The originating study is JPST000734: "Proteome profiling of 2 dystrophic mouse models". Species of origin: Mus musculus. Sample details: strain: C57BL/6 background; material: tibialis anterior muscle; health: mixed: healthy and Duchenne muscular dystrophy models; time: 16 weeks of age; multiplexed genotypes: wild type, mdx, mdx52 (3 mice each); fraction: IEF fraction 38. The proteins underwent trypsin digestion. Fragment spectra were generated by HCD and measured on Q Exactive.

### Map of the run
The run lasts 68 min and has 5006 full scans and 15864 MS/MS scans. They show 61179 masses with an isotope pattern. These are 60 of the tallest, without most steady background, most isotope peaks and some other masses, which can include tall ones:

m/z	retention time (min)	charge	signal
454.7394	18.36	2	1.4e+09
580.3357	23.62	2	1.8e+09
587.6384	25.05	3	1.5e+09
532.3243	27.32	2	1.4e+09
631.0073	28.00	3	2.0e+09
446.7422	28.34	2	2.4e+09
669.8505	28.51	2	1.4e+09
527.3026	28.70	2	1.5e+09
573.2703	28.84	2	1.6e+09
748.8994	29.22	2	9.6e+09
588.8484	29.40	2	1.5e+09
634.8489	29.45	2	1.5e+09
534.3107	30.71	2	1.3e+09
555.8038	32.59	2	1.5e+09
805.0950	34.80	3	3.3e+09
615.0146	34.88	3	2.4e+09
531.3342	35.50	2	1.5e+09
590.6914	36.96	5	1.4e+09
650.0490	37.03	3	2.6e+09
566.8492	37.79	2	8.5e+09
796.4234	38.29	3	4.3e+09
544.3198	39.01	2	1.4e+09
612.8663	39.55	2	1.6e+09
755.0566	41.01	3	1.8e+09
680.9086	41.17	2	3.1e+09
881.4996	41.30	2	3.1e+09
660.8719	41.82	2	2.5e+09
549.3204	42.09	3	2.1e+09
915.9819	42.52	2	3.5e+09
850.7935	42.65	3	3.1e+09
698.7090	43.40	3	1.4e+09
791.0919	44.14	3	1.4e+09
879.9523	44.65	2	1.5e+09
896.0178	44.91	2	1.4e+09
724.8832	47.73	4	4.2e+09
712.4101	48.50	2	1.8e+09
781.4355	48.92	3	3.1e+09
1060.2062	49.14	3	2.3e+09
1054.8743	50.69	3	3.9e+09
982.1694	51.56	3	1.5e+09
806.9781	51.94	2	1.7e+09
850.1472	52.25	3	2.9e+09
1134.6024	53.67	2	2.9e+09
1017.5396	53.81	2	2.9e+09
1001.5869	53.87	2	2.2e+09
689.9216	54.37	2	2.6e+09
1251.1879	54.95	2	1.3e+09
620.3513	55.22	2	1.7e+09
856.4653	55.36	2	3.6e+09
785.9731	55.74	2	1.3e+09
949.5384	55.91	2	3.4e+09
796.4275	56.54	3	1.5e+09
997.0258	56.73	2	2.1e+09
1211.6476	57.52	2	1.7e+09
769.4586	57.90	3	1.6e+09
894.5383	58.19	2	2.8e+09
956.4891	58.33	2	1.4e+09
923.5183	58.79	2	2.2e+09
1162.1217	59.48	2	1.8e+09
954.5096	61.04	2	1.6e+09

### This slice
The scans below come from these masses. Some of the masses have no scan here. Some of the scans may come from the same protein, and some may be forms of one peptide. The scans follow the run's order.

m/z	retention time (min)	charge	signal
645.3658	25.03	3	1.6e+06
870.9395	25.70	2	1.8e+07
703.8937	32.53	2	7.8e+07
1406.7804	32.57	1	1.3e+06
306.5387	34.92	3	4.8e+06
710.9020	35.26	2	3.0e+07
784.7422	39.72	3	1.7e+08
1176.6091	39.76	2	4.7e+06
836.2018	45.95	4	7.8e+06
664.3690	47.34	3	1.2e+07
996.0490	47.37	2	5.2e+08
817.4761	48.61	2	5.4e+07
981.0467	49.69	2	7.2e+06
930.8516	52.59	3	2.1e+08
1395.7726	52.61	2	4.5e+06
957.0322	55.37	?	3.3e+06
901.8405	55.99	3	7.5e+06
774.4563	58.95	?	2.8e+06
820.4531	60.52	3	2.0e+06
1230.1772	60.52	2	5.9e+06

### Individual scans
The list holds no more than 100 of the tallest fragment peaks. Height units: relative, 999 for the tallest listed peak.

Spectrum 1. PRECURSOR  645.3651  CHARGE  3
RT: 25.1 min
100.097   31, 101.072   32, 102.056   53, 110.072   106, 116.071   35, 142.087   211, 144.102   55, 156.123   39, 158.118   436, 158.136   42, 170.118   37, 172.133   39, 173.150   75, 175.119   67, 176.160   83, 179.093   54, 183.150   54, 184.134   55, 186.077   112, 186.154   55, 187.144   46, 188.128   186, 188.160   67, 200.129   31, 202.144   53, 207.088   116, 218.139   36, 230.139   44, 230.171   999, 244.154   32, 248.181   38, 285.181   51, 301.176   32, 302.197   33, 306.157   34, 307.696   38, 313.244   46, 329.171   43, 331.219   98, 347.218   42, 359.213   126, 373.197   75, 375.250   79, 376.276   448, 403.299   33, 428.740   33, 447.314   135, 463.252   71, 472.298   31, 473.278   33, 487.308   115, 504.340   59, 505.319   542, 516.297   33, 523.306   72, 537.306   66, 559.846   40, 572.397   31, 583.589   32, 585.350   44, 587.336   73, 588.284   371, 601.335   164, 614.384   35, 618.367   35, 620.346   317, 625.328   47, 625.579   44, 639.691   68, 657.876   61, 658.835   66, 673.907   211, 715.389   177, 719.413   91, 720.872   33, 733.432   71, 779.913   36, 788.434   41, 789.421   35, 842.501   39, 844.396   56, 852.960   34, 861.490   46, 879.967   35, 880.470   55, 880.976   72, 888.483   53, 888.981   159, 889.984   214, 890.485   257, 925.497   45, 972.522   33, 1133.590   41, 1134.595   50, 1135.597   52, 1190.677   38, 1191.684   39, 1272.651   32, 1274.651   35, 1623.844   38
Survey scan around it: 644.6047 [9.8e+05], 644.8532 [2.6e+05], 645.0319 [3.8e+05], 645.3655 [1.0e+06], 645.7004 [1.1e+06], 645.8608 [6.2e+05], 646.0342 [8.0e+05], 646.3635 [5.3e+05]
Ranked matches:
1) [TMT6plex]-ENDK[TMT6plex]QQLDEK[TMT6plex]	high, 99%
From: Myosin-4 (Myh4, Q5SX39) (or a close relative)
Peak identities: [(101.072, "imm(Q)"), (102.056, "imm(E)"), (230.171, "whole tag"), (331.219, "a1"), (359.213, "b1"), (376.276, "y1"), (473.278, "b4²⁺"), (487.308, "y2-H2O"), (505.319, "y2"), (537.306, "b5²⁺"), (587.336, "int NDK[TMT6plex]"), (588.284, "b3"), (601.335, "b6²⁺"), (614.384, "int K[TMT6plex]QQ"), (620.346, "y3"), (639.691, "p-NH3³⁺"), (657.876, "b7²⁺"), (673.907, "y7²⁺"), (715.389, "b8²⁺"), (733.432, "y4"), (779.913, "b9²⁺"), (861.490, "y5"), (972.522, "y6-NH3")]

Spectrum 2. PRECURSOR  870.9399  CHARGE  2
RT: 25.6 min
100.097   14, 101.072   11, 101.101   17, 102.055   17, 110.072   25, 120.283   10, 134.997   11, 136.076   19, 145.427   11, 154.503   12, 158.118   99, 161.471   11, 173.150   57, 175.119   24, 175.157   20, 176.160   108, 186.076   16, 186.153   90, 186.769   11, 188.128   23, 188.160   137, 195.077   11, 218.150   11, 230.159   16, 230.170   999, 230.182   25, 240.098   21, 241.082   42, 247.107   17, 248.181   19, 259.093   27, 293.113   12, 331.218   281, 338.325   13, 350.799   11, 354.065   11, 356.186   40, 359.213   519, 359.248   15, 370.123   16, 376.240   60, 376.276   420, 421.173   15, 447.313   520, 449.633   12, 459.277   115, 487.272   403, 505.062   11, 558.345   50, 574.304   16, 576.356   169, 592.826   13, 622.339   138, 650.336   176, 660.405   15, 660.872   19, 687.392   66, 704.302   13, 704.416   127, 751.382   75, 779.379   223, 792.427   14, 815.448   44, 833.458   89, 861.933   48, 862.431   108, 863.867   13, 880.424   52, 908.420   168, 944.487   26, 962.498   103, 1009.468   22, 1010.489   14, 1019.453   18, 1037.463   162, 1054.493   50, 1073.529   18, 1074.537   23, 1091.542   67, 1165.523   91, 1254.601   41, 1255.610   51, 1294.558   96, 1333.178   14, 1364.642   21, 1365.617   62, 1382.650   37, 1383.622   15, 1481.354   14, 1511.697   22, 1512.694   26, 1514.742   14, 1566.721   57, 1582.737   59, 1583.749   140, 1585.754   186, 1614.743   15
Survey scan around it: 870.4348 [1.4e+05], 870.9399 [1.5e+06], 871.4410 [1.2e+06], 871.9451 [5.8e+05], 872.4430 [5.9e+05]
Ranked matches:
1) [TMT6plex]-EQYEEEQEAK[TMT6plex]	high, 99%
From: Myosin-4 (Myh4, Q5SX39) (or a close relative)
Peak identities: [(101.072, "imm(Q)"), (102.055, "imm(E)"), (136.076, "imm(Y)"), (230.170, "whole tag"), (241.082, "int EE-H2O"), (259.093, "int EE"), (293.113, "int YE"), (331.218, "a1"), (359.213, "b1"), (359.248, "y1-NH3"), (376.276, "y1"), (421.173, "int QYE"), (447.313, "y2"), (459.277, "a2"), (487.272, "b2"), (558.345, "y3-H2O"), (576.356, "y3"), (622.339, "a3"), (650.336, "b3"), (687.392, "y4-NH3"), (704.416, "y4"), (751.382, "a4"), (779.379, "b4"), (815.448, "y5-H2O"), (833.458, "y5"), (861.933, "p-H2O²⁺"), (862.431, "p-NH3²⁺"), (880.424, "a5"), (908.420, "b5"), (944.487, "y6-H2O"), (962.498, "y6"), (1009.468, "a6"), (1019.453, "b6-H2O"), (1037.463, "b6"), (1073.529, "y7-H2O"), (1074.537, "y7-H2O isotope"), (1091.542, "y7"), (1165.523, "b7"), (1254.601, "y8"), (1255.610, "y8 isotope"), (1294.558, "b8"), (1364.642, "y9-H2O")]

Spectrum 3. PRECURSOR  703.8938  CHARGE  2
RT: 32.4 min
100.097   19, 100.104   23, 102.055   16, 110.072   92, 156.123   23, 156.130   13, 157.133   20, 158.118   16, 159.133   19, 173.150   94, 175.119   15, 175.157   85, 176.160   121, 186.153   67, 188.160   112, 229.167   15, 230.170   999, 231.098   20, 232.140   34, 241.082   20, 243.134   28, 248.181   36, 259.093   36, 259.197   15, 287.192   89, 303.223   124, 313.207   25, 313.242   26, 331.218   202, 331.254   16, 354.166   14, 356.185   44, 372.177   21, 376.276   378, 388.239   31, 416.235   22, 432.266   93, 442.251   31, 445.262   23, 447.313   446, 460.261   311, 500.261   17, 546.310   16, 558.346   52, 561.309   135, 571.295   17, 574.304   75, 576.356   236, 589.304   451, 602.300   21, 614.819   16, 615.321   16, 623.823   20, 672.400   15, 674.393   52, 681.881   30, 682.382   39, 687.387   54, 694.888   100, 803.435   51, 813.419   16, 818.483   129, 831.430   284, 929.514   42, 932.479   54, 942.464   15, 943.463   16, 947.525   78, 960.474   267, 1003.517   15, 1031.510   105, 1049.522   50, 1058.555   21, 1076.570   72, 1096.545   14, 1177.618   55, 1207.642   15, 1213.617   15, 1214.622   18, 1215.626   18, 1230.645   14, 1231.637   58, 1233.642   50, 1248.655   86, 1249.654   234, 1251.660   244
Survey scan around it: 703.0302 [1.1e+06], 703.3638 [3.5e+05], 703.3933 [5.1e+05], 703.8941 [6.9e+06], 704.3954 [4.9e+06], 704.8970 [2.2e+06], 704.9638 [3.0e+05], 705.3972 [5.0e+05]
Ranked matches:
1) [TMT6plex]-TEELEEAK[TMT6plex]	high, 99%
From: Myosin-4 (Myh4, Q5SX39) (or a close relative)
Peak identities: [(102.055, "imm(E)"), (230.170, "whole tag"), (231.098, "int EE-CO"), (241.082, "int EE-H2O"), (243.134, "int EL"), (259.093, "int EE"), (303.223, "a1"), (331.218, "b1"), (354.166, "int EEL-H2O"), (372.177, "int EEL"), (376.276, "y1"), (432.266, "a2"), (442.251, "b2-H2O"), (447.313, "y2"), (460.261, "b2"), (558.346, "y3-H2O"), (561.309, "a3"), (571.295, "b3-H2O"), (576.356, "y3"), (589.304, "b3"), (687.387, "y4-H2O"), (694.888, "p-H2O²⁺"), (803.435, "a5"), (813.419, "b5-H2O"), (818.483, "y5"), (831.430, "b5"), (929.514, "y6-H2O"), (932.479, "a6"), (942.464, "b6-H2O"), (943.463, "b6-H2O isotope"), (947.525, "y6"), (960.474, "b6"), (1003.517, "a7"), (1031.510, "b7"), (1058.555, "y7-H2O"), (1076.570, "y7")]

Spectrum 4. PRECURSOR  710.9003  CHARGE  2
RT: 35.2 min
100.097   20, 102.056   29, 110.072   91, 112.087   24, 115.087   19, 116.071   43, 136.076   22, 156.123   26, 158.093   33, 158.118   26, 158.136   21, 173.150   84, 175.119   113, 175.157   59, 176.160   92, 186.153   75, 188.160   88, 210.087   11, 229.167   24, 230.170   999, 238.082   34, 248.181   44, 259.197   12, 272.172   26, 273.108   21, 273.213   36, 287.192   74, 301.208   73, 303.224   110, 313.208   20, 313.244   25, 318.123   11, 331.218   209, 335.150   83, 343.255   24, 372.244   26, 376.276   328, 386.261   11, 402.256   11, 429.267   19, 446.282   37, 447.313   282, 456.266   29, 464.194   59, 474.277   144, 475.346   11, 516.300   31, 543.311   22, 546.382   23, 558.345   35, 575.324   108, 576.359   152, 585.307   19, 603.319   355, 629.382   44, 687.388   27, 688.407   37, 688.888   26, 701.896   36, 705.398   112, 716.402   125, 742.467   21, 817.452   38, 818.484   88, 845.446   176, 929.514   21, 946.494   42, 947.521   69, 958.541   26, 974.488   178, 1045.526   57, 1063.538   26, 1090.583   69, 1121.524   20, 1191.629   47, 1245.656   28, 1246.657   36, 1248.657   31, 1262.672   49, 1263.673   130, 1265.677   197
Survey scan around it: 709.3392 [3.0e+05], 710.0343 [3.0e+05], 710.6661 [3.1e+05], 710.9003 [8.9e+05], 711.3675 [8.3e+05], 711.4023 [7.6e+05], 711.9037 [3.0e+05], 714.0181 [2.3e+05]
Compared with scan 3, this peptide measures about 14.01 Da heavier. Shared peaks include scan 3's b1, y1, y2, y3, y5 and y6. Moved by the same mass: scan 3's b2 to 474.277, b3 to 603.319, b5 to 845.446, b6 to 974.488, b7 to 1045.526.
Ranked matches:
1) [TMT6plex]-TE[Methyl]ELEEAK[TMT6plex]	fairly high, 90%
From: Myosin-4 (Myh4, Q5SX39) (or a close relative)
Peak identities: [(102.056, "imm(E)"), (230.170, "whole tag"), (273.108, "int E[Methyl]E"), (303.224, "a1"), (331.218, "b1"), (376.276, "y1"), (446.282, "a2"), (447.313, "y2"), (456.266, "b2-H2O"), (474.277, "b2"), (558.345, "y3-H2O"), (575.324, "a3"), (576.359, "y3"), (585.307, "b3-H2O"), (603.319, "b3"), (687.388, "y4-H2O"), (688.407, "a4"), (701.896, "p-H2O²⁺"), (705.398, "y4"), (716.402, "b4"), (817.452, "a5"), (818.484, "y5"), (845.446, "b5"), (929.514, "y6-H2O"), (946.494, "a6"), (947.521, "y6"), (974.488, "b6"), (1045.526, "b7"), (1090.583, "y7")]

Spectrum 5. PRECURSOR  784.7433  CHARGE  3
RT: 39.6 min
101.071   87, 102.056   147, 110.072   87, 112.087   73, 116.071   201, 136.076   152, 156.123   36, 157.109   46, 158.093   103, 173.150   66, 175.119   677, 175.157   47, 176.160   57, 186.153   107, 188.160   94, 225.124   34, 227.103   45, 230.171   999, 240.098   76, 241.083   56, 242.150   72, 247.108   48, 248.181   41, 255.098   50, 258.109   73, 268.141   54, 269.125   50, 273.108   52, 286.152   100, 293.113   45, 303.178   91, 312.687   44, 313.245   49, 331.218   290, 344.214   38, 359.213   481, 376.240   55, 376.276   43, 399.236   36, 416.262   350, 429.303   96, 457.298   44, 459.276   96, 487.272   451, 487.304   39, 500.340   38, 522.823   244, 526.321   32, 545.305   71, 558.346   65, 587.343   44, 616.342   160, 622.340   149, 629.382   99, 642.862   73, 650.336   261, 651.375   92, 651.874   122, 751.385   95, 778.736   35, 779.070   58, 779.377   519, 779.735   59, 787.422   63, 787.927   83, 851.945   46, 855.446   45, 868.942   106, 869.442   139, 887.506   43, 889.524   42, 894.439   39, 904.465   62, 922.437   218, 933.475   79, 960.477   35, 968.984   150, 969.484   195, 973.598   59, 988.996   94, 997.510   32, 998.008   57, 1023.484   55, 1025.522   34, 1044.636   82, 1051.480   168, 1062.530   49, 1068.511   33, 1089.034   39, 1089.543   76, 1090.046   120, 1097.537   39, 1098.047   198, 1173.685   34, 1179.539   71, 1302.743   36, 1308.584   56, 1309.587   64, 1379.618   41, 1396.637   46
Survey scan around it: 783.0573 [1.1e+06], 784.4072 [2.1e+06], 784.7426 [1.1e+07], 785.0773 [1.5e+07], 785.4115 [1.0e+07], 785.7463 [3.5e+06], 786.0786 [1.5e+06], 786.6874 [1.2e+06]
Relative to scan 2, the neutral mass is about 611.34 Da heavier. The peaks in common include that scan's b1, b2, b3 and b4.
Ranked matches:
1) [TMT6plex]-EQYEE[Methyl]EQEAK[TMT6plex]AELQR	fairly high, 90%
From: Myosin-4 (Myh4, Q5SX39) (or a close relative)
Peak identities: [(101.071, "imm(Q)"), (102.056, "imm(E)"), (112.087, "imm(R-NH3)"), (136.076, "imm(Y)"), (157.109, "y1-H2O"), (158.093, "y1-NH3"), (175.119, "y1"), (230.171, "whole tag"), (240.098, "int EQ-H2O"), (242.150, "int LQ"), (255.098, "int EE[Methyl]-H2O"), (258.109, "int EQ"), (273.108, "int EE[Methyl]"), (286.152, "y2-NH3"), (293.113, "int YE"), (303.178, "y2"), (331.218, "a1"), (359.213, "b1"), (399.236, "y3-NH3"), (416.262, "y3"), (429.303, "int AK[TMT6plex]"), (459.276, "a2"), (487.272, "b2"), (487.304, "y6²⁺"), (500.340, "int AK[TMT6plex]A"), (522.823, "y7²⁺"), (545.305, "y4"), (558.346, "int EAK[TMT6plex]"), (587.343, "y8²⁺"), (616.342, "y5"), (622.340, "a3"), (629.382, "int EAK[TMT6plex]A"), (642.862, "y9-NH3²⁺"), (650.336, "b3"), (651.375, "y9²⁺"), (651.874, "y9²⁺ isotope"), (751.385, "a4"), (778.736, "p-H2O³⁺"), (779.070, "p-NH3³⁺"), (779.377, "b4"), (787.422, "y11²⁺"), (787.927, "y11²⁺ isotope"), (851.945, "y12²⁺"), (868.942, "b10²⁺"), (869.442, "b10²⁺ isotope"), (894.439, "a5"), (904.465, "b11²⁺"), (922.437, "b5"), (933.475, "y13²⁺"), (960.477, "b12-NH3²⁺"), (968.984, "b12²⁺"), (969.484, "b12²⁺ isotope"), (973.598, "y6"), (988.996, "y14-NH3²⁺"), (997.510, "y14²⁺"), (998.008, "y14²⁺ isotope"), (1023.484, "a6"), (1025.522, "b13²⁺"), (1044.636, "y7"), (1051.480, "b6"), (1173.685, "y8"), (1179.539, "b7"), (1308.584, "b8"), (1309.587, "b8 isotope"), (1379.618, "b9")]

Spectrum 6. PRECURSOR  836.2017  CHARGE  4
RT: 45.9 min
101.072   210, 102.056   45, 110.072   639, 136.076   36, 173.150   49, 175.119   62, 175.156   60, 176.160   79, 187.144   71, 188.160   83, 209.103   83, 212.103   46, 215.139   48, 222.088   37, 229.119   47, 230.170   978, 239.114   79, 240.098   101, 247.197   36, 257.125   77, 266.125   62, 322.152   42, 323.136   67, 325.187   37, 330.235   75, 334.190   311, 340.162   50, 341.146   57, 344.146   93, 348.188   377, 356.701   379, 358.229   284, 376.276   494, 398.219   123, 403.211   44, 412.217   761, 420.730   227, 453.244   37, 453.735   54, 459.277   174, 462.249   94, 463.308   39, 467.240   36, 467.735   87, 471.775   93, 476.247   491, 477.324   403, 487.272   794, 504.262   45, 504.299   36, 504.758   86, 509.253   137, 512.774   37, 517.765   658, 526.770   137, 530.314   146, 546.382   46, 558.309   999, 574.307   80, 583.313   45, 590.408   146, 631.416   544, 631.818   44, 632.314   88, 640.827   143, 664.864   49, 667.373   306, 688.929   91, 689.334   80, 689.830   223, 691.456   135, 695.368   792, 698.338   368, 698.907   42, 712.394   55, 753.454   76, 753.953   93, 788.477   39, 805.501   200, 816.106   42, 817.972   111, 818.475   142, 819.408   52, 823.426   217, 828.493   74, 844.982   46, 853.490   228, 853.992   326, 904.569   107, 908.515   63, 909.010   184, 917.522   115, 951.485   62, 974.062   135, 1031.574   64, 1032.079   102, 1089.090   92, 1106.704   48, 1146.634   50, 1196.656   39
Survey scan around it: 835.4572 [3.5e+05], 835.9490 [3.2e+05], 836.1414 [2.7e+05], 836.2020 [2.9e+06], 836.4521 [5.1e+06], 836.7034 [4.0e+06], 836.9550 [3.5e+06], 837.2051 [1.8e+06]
Ranked matches:
1) [TMT6plex]-QEAHQQTLDDLQAEEDK[TMT6plex]VNTLTK[TMT6plex]	high, 99%
From: Myosin-4 (Myh4, Q5SX39) (or a close relative)
Peak identities: [(101.072, "imm(Q)"), (102.056, "imm(E)"), (110.072, "imm(H)"), (187.144, "int TL-CO"), (209.103, "int AH"), (215.139, "int TL"), (229.119, "int LD"), (230.170, "whole tag"), (257.125, "int QQ"), (266.125, "int HQ"), (330.235, "a1"), (344.146, "int LDD"), (348.188, "b4²⁺"), (358.229, "b1"), (376.276, "y1"), (403.211, "b5-H2O²⁺"), (412.217, "b5²⁺"), (459.277, "a2"), (467.240, "b6-H2O²⁺"), (467.735, "b6-NH3²⁺"), (476.247, "b6²⁺"), (477.324, "y2"), (487.272, "b2"), (517.765, "b7-H2O²⁺"), (526.770, "b7²⁺"), (530.314, "a3"), (558.309, "b3"), (574.307, "b8-H2O²⁺"), (583.313, "b8²⁺"), (590.408, "y3"), (631.416, "y7²⁺"), (631.818, "b9-H2O²⁺"), (632.314, "b9-NH3²⁺"), (640.827, "b9²⁺"), (667.373, "a4"), (688.929, "y8²⁺"), (689.334, "b10-H2O²⁺"), (689.830, "b10-NH3²⁺"), (691.456, "y4"), (695.368, "b4"), (698.338, "b10²⁺"), (753.454, "y9²⁺"), (753.953, "y9²⁺ isotope"), (788.477, "y5-NH3"), (805.501, "y5"), (817.972, "y10²⁺"), (818.475, "y10²⁺ isotope"), (823.426, "b5"), (844.982, "y11-NH3²⁺"), (853.490, "y11²⁺"), (853.992, "y11²⁺ isotope"), (904.569, "y6"), (908.515, "y12-H2O²⁺"), (909.010, "y12-NH3²⁺"), (917.522, "y12²⁺"), (951.485, "b6"), (974.062, "y13²⁺"), (1031.574, "y14²⁺"), (1032.079, "y14²⁺ isotope"), (1089.090, "y15²⁺")]

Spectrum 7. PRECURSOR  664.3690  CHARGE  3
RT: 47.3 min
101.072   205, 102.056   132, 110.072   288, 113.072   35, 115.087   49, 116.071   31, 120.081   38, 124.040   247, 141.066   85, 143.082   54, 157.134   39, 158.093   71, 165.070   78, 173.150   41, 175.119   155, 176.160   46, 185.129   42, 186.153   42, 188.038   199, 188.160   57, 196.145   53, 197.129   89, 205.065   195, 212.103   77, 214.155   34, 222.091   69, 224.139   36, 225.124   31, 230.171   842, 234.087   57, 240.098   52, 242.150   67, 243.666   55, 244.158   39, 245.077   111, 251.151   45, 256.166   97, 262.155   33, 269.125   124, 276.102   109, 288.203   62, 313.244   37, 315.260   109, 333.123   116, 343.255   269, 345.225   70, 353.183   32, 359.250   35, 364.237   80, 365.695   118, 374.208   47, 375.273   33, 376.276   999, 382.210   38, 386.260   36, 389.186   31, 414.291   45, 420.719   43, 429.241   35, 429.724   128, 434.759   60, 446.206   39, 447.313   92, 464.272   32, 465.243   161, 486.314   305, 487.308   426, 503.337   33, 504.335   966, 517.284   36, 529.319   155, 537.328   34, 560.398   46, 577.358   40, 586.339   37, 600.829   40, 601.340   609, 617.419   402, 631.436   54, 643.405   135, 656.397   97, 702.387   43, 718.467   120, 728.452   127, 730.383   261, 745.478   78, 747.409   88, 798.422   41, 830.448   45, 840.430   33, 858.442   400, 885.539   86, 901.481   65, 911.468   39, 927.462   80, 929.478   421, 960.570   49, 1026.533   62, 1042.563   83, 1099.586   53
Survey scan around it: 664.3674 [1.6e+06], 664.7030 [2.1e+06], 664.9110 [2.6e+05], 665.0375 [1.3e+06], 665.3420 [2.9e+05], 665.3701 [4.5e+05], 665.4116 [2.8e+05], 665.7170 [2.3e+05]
Ranked matches:
1) [TMT6plex]-IE[Methyl]DEQALGM[Oxidation]QLQK[TMT6plex]	fairly high, 90%
From: Myosin-4 (Myh4, Q5SX39) (or a close relative)
Peak identities: [(101.072, "imm(Q)"), (102.056, "imm(E)"), (157.134, "int AL-CO"), (185.129, "int AL"), (205.065, "int GM[Oxidation]"), (214.155, "int QL-CO"), (230.171, "whole tag"), (242.150, "int QL"), (244.158, "y2-NH3²⁺"), (245.077, "int DE"), (276.102, "int M[Oxidation]Q"), (315.260, "a1"), (333.123, "int GM[Oxidation]Q"), (343.255, "b1"), (359.250, "y1-NH3"), (376.276, "y1"), (389.186, "int M[Oxidation]QL"), (446.206, "int LGM[Oxidation]Q"), (486.314, "b2"), (487.308, "y2-NH3"), (504.335, "y2"), (601.340, "b3"), (617.419, "y3"), (702.387, "a4"), (728.452, "y4-NH3"), (730.383, "b4"), (745.478, "y4"), (830.448, "a5"), (840.430, "b5-H2O"), (858.442, "b5"), (885.539, "y6-CH4SO"), (901.481, "a6"), (911.468, "b6-H2O"), (929.478, "b6"), (1042.563, "b7"), (1099.586, "b8")]

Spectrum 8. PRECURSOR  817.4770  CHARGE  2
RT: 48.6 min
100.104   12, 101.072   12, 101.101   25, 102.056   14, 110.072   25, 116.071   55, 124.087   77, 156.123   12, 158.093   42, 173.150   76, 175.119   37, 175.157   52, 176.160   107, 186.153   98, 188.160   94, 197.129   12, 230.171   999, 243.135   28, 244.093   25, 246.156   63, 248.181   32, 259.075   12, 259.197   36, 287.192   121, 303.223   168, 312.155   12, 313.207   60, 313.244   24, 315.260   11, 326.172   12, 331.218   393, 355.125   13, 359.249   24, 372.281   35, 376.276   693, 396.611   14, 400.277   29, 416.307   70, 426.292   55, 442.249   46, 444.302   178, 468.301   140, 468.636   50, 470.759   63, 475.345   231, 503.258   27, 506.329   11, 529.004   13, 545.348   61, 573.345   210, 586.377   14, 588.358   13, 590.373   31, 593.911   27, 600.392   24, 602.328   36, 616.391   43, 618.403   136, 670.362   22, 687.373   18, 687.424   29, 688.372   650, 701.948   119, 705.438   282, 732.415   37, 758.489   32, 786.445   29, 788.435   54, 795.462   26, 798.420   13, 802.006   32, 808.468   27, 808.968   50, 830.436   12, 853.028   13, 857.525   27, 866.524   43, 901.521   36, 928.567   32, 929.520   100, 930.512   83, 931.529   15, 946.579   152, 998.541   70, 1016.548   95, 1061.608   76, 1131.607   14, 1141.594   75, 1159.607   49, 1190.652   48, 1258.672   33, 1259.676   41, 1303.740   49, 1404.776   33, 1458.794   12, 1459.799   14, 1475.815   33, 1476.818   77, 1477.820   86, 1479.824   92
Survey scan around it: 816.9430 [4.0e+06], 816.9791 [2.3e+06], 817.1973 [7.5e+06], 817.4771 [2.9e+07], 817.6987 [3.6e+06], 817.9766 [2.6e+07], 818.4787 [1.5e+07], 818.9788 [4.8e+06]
Ranked matches:
1) [TMT6plex]-TLEDQLSE[Methyl]VK[TMT6plex]	fairly high, 90%
From: Myosin-4 (Myh4, Q5SX39)
Peak identities: [(101.072, "imm(Q)"), (102.056, "imm(E)"), (230.171, "whole tag"), (243.135, "int LE"), (244.093, "int DQ"), (303.223, "a1"), (331.218, "b1"), (359.249, "y1-NH3"), (376.276, "y1"), (416.307, "a2"), (426.292, "b2-H2O"), (444.302, "b2"), (475.345, "y2"), (545.348, "a3"), (573.345, "b3"), (600.392, "y3-H2O"), (618.403, "y3"), (670.362, "b4-H2O"), (687.424, "y4-H2O"), (688.372, "b4"), (705.438, "y4"), (798.420, "b5-H2O"), (808.468, "p-H2O²⁺"), (808.968, "p-NH3²⁺"), (901.521, "a6"), (928.567, "y6-H2O"), (929.520, "b6"), (946.579, "y6"), (998.541, "b7-H2O"), (1016.548, "b7"), (1061.608, "y7"), (1131.607, "a8"), (1141.594, "b8-H2O"), (1159.607, "b8"), (1190.652, "y8"), (1258.672, "b9"), (1259.676, "b9 isotope"), (1303.740, "y9")]

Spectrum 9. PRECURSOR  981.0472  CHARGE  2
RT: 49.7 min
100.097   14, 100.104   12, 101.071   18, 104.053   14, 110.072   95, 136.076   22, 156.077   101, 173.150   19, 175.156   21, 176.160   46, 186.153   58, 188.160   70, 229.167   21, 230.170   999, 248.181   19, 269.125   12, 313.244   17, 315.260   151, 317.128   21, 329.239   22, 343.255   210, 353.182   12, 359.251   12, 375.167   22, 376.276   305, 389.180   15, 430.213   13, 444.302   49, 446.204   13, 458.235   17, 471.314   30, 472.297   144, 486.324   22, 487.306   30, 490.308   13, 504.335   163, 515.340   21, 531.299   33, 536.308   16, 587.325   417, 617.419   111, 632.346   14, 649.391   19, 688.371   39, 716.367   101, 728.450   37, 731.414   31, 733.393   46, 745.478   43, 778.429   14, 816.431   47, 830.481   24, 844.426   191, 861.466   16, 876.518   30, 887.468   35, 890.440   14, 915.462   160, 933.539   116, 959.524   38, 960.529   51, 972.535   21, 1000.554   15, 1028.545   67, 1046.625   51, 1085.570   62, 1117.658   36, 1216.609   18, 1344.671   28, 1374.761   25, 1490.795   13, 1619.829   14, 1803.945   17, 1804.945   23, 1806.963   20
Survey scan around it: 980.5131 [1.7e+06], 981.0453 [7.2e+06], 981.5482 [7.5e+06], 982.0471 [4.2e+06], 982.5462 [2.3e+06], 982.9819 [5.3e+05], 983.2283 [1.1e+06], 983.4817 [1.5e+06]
Relative to scan 7, the neutral mass is about 30.01 Da lighter. Shared peaks include scan 7's b1, y1, y2, y3 and y4.
Ranked matches:
1) [TMT6plex]-IEDEQALGMQLQK[TMT6plex]	high, 99%
From: Myosin-4 (Myh4, Q5SX39) (or a close relative)
Peak identities: [(101.071, "imm(Q)"), (104.053, "imm(M)"), (230.170, "whole tag"), (315.260, "a1"), (317.128, "int GMQ"), (343.255, "b1"), (359.251, "y1-NH3"), (376.276, "y1"), (430.213, "int LGMQ"), (444.302, "a2"), (472.297, "b2"), (486.324, "y2-H2O"), (487.306, "y2-NH3"), (504.335, "y2"), (587.325, "b3"), (617.419, "y3"), (688.371, "a4"), (716.367, "b4"), (728.450, "y4-NH3"), (745.478, "y4"), (816.431, "a5"), (844.426, "b5"), (876.518, "y5"), (887.468, "a6"), (915.462, "b6"), (933.539, "y6"), (972.535, "p-NH3²⁺"), (1000.554, "a7"), (1028.545, "b7"), (1046.625, "y7"), (1085.570, "b8"), (1117.658, "y8"), (1216.609, "b9"), (1344.671, "b10"), (1374.761, "y10")]

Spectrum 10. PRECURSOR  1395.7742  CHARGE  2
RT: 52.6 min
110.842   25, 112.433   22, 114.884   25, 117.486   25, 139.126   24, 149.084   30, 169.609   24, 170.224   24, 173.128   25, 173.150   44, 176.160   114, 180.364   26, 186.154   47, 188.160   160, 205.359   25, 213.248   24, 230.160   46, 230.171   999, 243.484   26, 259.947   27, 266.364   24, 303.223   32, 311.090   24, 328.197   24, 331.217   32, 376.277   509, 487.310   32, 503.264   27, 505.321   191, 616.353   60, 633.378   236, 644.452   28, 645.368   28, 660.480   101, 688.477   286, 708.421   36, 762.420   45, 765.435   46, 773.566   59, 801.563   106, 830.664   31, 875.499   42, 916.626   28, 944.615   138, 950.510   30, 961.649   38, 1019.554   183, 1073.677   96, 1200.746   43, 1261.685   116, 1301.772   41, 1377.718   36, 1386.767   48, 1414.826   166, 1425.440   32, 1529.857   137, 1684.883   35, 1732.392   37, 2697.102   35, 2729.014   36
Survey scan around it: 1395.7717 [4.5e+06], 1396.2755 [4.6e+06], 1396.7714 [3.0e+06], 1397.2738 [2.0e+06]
Ranked matches:
1) [TMT6plex]-TK[TMT6plex]LE[Methyl]QQVDDLEGSLEQEK[TMT6plex]	fairly high, 90%
From: Myosin-4 (Myh4, Q5SX39) (or a close relative)
Peak identities: [(230.171, "whole tag"), (303.223, "a1"), (331.217, "b1"), (376.277, "y1"), (487.310, "y2-H2O"), (505.321, "y2"), (616.353, "y3-NH3"), (633.378, "y3"), (660.480, "a2"), (688.477, "b2"), (762.420, "y4"), (765.435, "b9²⁺"), (773.566, "a3"), (801.563, "b3"), (875.499, "y5"), (916.626, "a4"), (944.615, "b4"), (1019.554, "y7"), (1200.746, "b6"), (1261.685, "y9"), (1386.767, "p-H2O²⁺"), (1414.826, "b8"), (1529.857, "b9")]

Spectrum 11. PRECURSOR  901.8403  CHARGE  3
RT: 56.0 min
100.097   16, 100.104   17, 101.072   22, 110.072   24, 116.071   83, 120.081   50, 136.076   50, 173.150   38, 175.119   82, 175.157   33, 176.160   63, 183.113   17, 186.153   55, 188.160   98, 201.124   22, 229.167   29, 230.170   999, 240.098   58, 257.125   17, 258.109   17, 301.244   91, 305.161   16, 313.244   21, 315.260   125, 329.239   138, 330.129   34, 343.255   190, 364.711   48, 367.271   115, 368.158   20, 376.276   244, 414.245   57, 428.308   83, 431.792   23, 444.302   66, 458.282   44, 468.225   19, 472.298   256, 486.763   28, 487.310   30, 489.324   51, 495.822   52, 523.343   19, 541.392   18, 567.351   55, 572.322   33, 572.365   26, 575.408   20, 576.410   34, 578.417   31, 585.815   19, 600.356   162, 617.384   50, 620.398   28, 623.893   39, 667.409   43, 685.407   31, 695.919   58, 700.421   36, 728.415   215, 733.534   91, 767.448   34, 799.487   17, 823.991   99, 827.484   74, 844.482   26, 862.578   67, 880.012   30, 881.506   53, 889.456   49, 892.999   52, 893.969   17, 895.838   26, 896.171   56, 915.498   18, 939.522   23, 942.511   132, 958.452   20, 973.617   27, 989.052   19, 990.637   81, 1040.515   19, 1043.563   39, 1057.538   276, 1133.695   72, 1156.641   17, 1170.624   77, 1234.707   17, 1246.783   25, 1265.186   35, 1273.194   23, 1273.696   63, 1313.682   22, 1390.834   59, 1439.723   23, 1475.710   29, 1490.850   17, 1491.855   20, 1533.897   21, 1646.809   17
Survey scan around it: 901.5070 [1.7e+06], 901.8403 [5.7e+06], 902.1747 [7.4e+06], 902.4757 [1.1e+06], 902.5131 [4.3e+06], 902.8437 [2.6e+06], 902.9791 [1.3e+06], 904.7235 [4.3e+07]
Ranked matches:
1) [TMT6plex]-LEQQVDDLE[Methyl]GSLE[Methyl]QEK[TMT6plex]K[TMT6plex]	fairly high, 90%
From: Myosin-4 (Myh4, Q5SX39) (or a close relative)
Peak identities: [(101.072, "imm(Q)"), (183.113, "int SL-H2O"), (201.124, "int SL"), (230.170, "whole tag"), (240.098, "int EQ-H2O"), (257.125, "int QQ"), (258.109, "int EQ"), (315.260, "a1"), (330.129, "int VDD"), (343.255, "b1"), (367.271, "y2²⁺"), (376.276, "y1"), (431.792, "y3²⁺"), (444.302, "a2"), (472.298, "b2"), (487.310, "y4-NH3²⁺"), (495.822, "y4²⁺"), (567.351, "y5²⁺"), (572.365, "a3"), (600.356, "b3"), (623.893, "y6²⁺"), (667.409, "y7²⁺"), (695.919, "y8²⁺"), (700.421, "a4"), (728.415, "b4"), (733.534, "y2"), (767.448, "y9²⁺"), (799.487, "a5"), (823.991, "y10²⁺"), (827.484, "b5"), (862.578, "y3"), (881.506, "y11²⁺"), (895.838, "p-H2O³⁺"), (896.171, "p-NH3³⁺"), (942.511, "b6"), (973.617, "y4-NH3"), (990.637, "y4"), (1040.515, "b7-NH3"), (1057.538, "b7"), (1133.695, "y5"), (1170.624, "b8"), (1246.783, "y6"), (1313.682, "b9"), (1390.834, "y8"), (1439.723, "b11-H2O"), (1533.897, "y9")]

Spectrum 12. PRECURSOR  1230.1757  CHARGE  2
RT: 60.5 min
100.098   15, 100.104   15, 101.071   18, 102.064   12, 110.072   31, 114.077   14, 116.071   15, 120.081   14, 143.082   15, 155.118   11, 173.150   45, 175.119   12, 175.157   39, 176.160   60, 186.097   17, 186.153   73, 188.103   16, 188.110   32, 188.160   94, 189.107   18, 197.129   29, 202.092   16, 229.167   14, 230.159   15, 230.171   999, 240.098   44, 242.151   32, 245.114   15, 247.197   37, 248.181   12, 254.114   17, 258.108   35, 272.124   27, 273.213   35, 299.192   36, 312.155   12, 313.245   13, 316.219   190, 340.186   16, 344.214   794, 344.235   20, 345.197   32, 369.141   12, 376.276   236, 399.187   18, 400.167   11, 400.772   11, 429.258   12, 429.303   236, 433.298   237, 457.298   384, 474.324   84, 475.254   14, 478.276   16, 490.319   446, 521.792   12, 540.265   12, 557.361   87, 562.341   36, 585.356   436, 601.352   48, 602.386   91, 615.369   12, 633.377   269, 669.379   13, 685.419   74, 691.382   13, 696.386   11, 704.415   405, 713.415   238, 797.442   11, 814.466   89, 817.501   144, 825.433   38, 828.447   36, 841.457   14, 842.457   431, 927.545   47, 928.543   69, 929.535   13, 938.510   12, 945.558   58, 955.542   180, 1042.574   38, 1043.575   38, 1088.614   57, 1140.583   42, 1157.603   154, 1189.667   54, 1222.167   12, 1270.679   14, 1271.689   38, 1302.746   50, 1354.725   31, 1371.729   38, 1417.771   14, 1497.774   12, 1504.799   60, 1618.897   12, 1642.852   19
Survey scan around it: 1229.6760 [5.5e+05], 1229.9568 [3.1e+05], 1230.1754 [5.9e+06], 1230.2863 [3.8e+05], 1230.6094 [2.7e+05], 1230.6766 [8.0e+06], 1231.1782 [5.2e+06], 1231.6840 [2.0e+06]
Ranked matches:
1) [TMT6plex]-NLQQEISDLTE[Methyl]QIAE[Methyl]GGK[TMT6plex]	fairly high, 90%
From: Myosin-4 (Myh4, Q5SX39) (or a close relative)
Peak identities: [(101.071, "imm(Q)"), (230.171, "whole tag"), (240.098, "int QE-H2O"), (242.151, "int LQ"), (245.114, "int TE[Methyl]"), (254.114, "int E[Methyl]Q-H2O"), (258.108, "int QE"), (272.124, "int E[Methyl]Q"), (316.219, "a1"), (344.214, "b1"), (376.276, "y1"), (429.303, "a2"), (433.298, "y2"), (457.298, "b2"), (490.319, "y3"), (557.361, "a3"), (585.356, "b3"), (615.369, "y4-H2O"), (633.377, "y4"), (685.419, "a4"), (696.386, "b4-NH3"), (704.415, "y5"), (713.415, "b4"), (814.466, "a5"), (817.501, "y6"), (825.433, "b5-NH3"), (842.457, "b5"), (927.545, "y7-H2O"), (938.510, "b6-NH3"), (945.558, "y7"), (955.542, "b6"), (1042.574, "b7"), (1043.575, "b7 isotope"), (1088.614, "y8"), (1140.583, "b8-NH3"), (1157.603, "b8"), (1189.667, "y9"), (1270.679, "b9"), (1302.746, "y10"), (1371.729, "b10"), (1417.771, "y11"), (1497.774, "b11-NH3"), (1504.799, "y12"), (1642.852, "b12")]

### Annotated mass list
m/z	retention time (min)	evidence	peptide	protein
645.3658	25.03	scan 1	[TMT6plex]-ENDK[TMT6plex]QQLDEK[TMT6plex]	Myh4 (or a close relative)
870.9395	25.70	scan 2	[TMT6plex]-EQYEEEQEAK[TMT6plex]	Myh4 (or a close relative)
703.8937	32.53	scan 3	[TMT6plex]-TEELEEAK[TMT6plex]	Myh4 (or a close relative)
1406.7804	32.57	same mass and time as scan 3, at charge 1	[TMT6plex]-TEELEEAK[TMT6plex]	Myh4 (or a close relative)
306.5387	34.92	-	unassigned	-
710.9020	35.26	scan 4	[TMT6plex]-TE[Methyl]ELEEAK[TMT6plex]	Myh4 (or a close relative)
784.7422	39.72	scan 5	[TMT6plex]-EQYEE[Methyl]EQEAK[TMT6plex]AELQR	Myh4 (or a close relative)
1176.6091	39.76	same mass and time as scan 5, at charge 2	[TMT6plex]-EQYEE[Methyl]EQEAK[TMT6plex]AELQR	Myh4 (or a close relative)
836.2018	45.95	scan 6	[TMT6plex]-QEAHQQTLDDLQAEEDK[TMT6plex]VNTLTK[TMT6plex]	Myh4 (or a close relative)
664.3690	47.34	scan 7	[TMT6plex]-IE[Methyl]DEQALGM[Oxidation]QLQK[TMT6plex]	Myh4 (or a close relative)
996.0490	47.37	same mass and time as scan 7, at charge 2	[TMT6plex]-IE[Methyl]DEQALGM[Oxidation]QLQK[TMT6plex]	Myh4 (or a close relative)
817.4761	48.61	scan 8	[TMT6plex]-TLEDQLSE[Methyl]VK[TMT6plex]	Myh4
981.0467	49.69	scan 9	[TMT6plex]-IEDEQALGMQLQK[TMT6plex]	Myh4 (or a close relative)
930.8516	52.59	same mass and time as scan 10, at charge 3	[TMT6plex]-TK[TMT6plex]LE[Methyl]QQVDDLEGSLEQEK[TMT6plex]	Myh4 (or a close relative)
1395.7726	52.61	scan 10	[TMT6plex]-TK[TMT6plex]LE[Methyl]QQVDDLEGSLEQEK[TMT6plex]	Myh4 (or a close relative)
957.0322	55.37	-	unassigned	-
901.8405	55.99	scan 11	[TMT6plex]-LEQQVDDLE[Methyl]GSLE[Methyl]QEK[TMT6plex]K[TMT6plex]	Myh4 (or a close relative)
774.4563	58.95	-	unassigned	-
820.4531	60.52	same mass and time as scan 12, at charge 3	[TMT6plex]-NLQQEISDLTE[Methyl]QIAE[Methyl]GGK[TMT6plex]	Myh4 (or a close relative)
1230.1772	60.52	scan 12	[TMT6plex]-NLQQEISDLTE[Methyl]QIAE[Methyl]GGK[TMT6plex]	Myh4 (or a close relative)

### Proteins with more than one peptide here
- Scans 1, 2, 3, 4, 5, 6, 7, 8, 9, 10, 11 and 12: 10 peptides of Myosin-4 (Myh4, Q5SX39). These scans cover residues 1004-1026, 1029-1047, 1074-1083, 1098-1110, 1255-1264, 1349-1363, 1387-1394 and 1508-1525 of its 1939 residues. 9 of the peptides could also come from a close relative.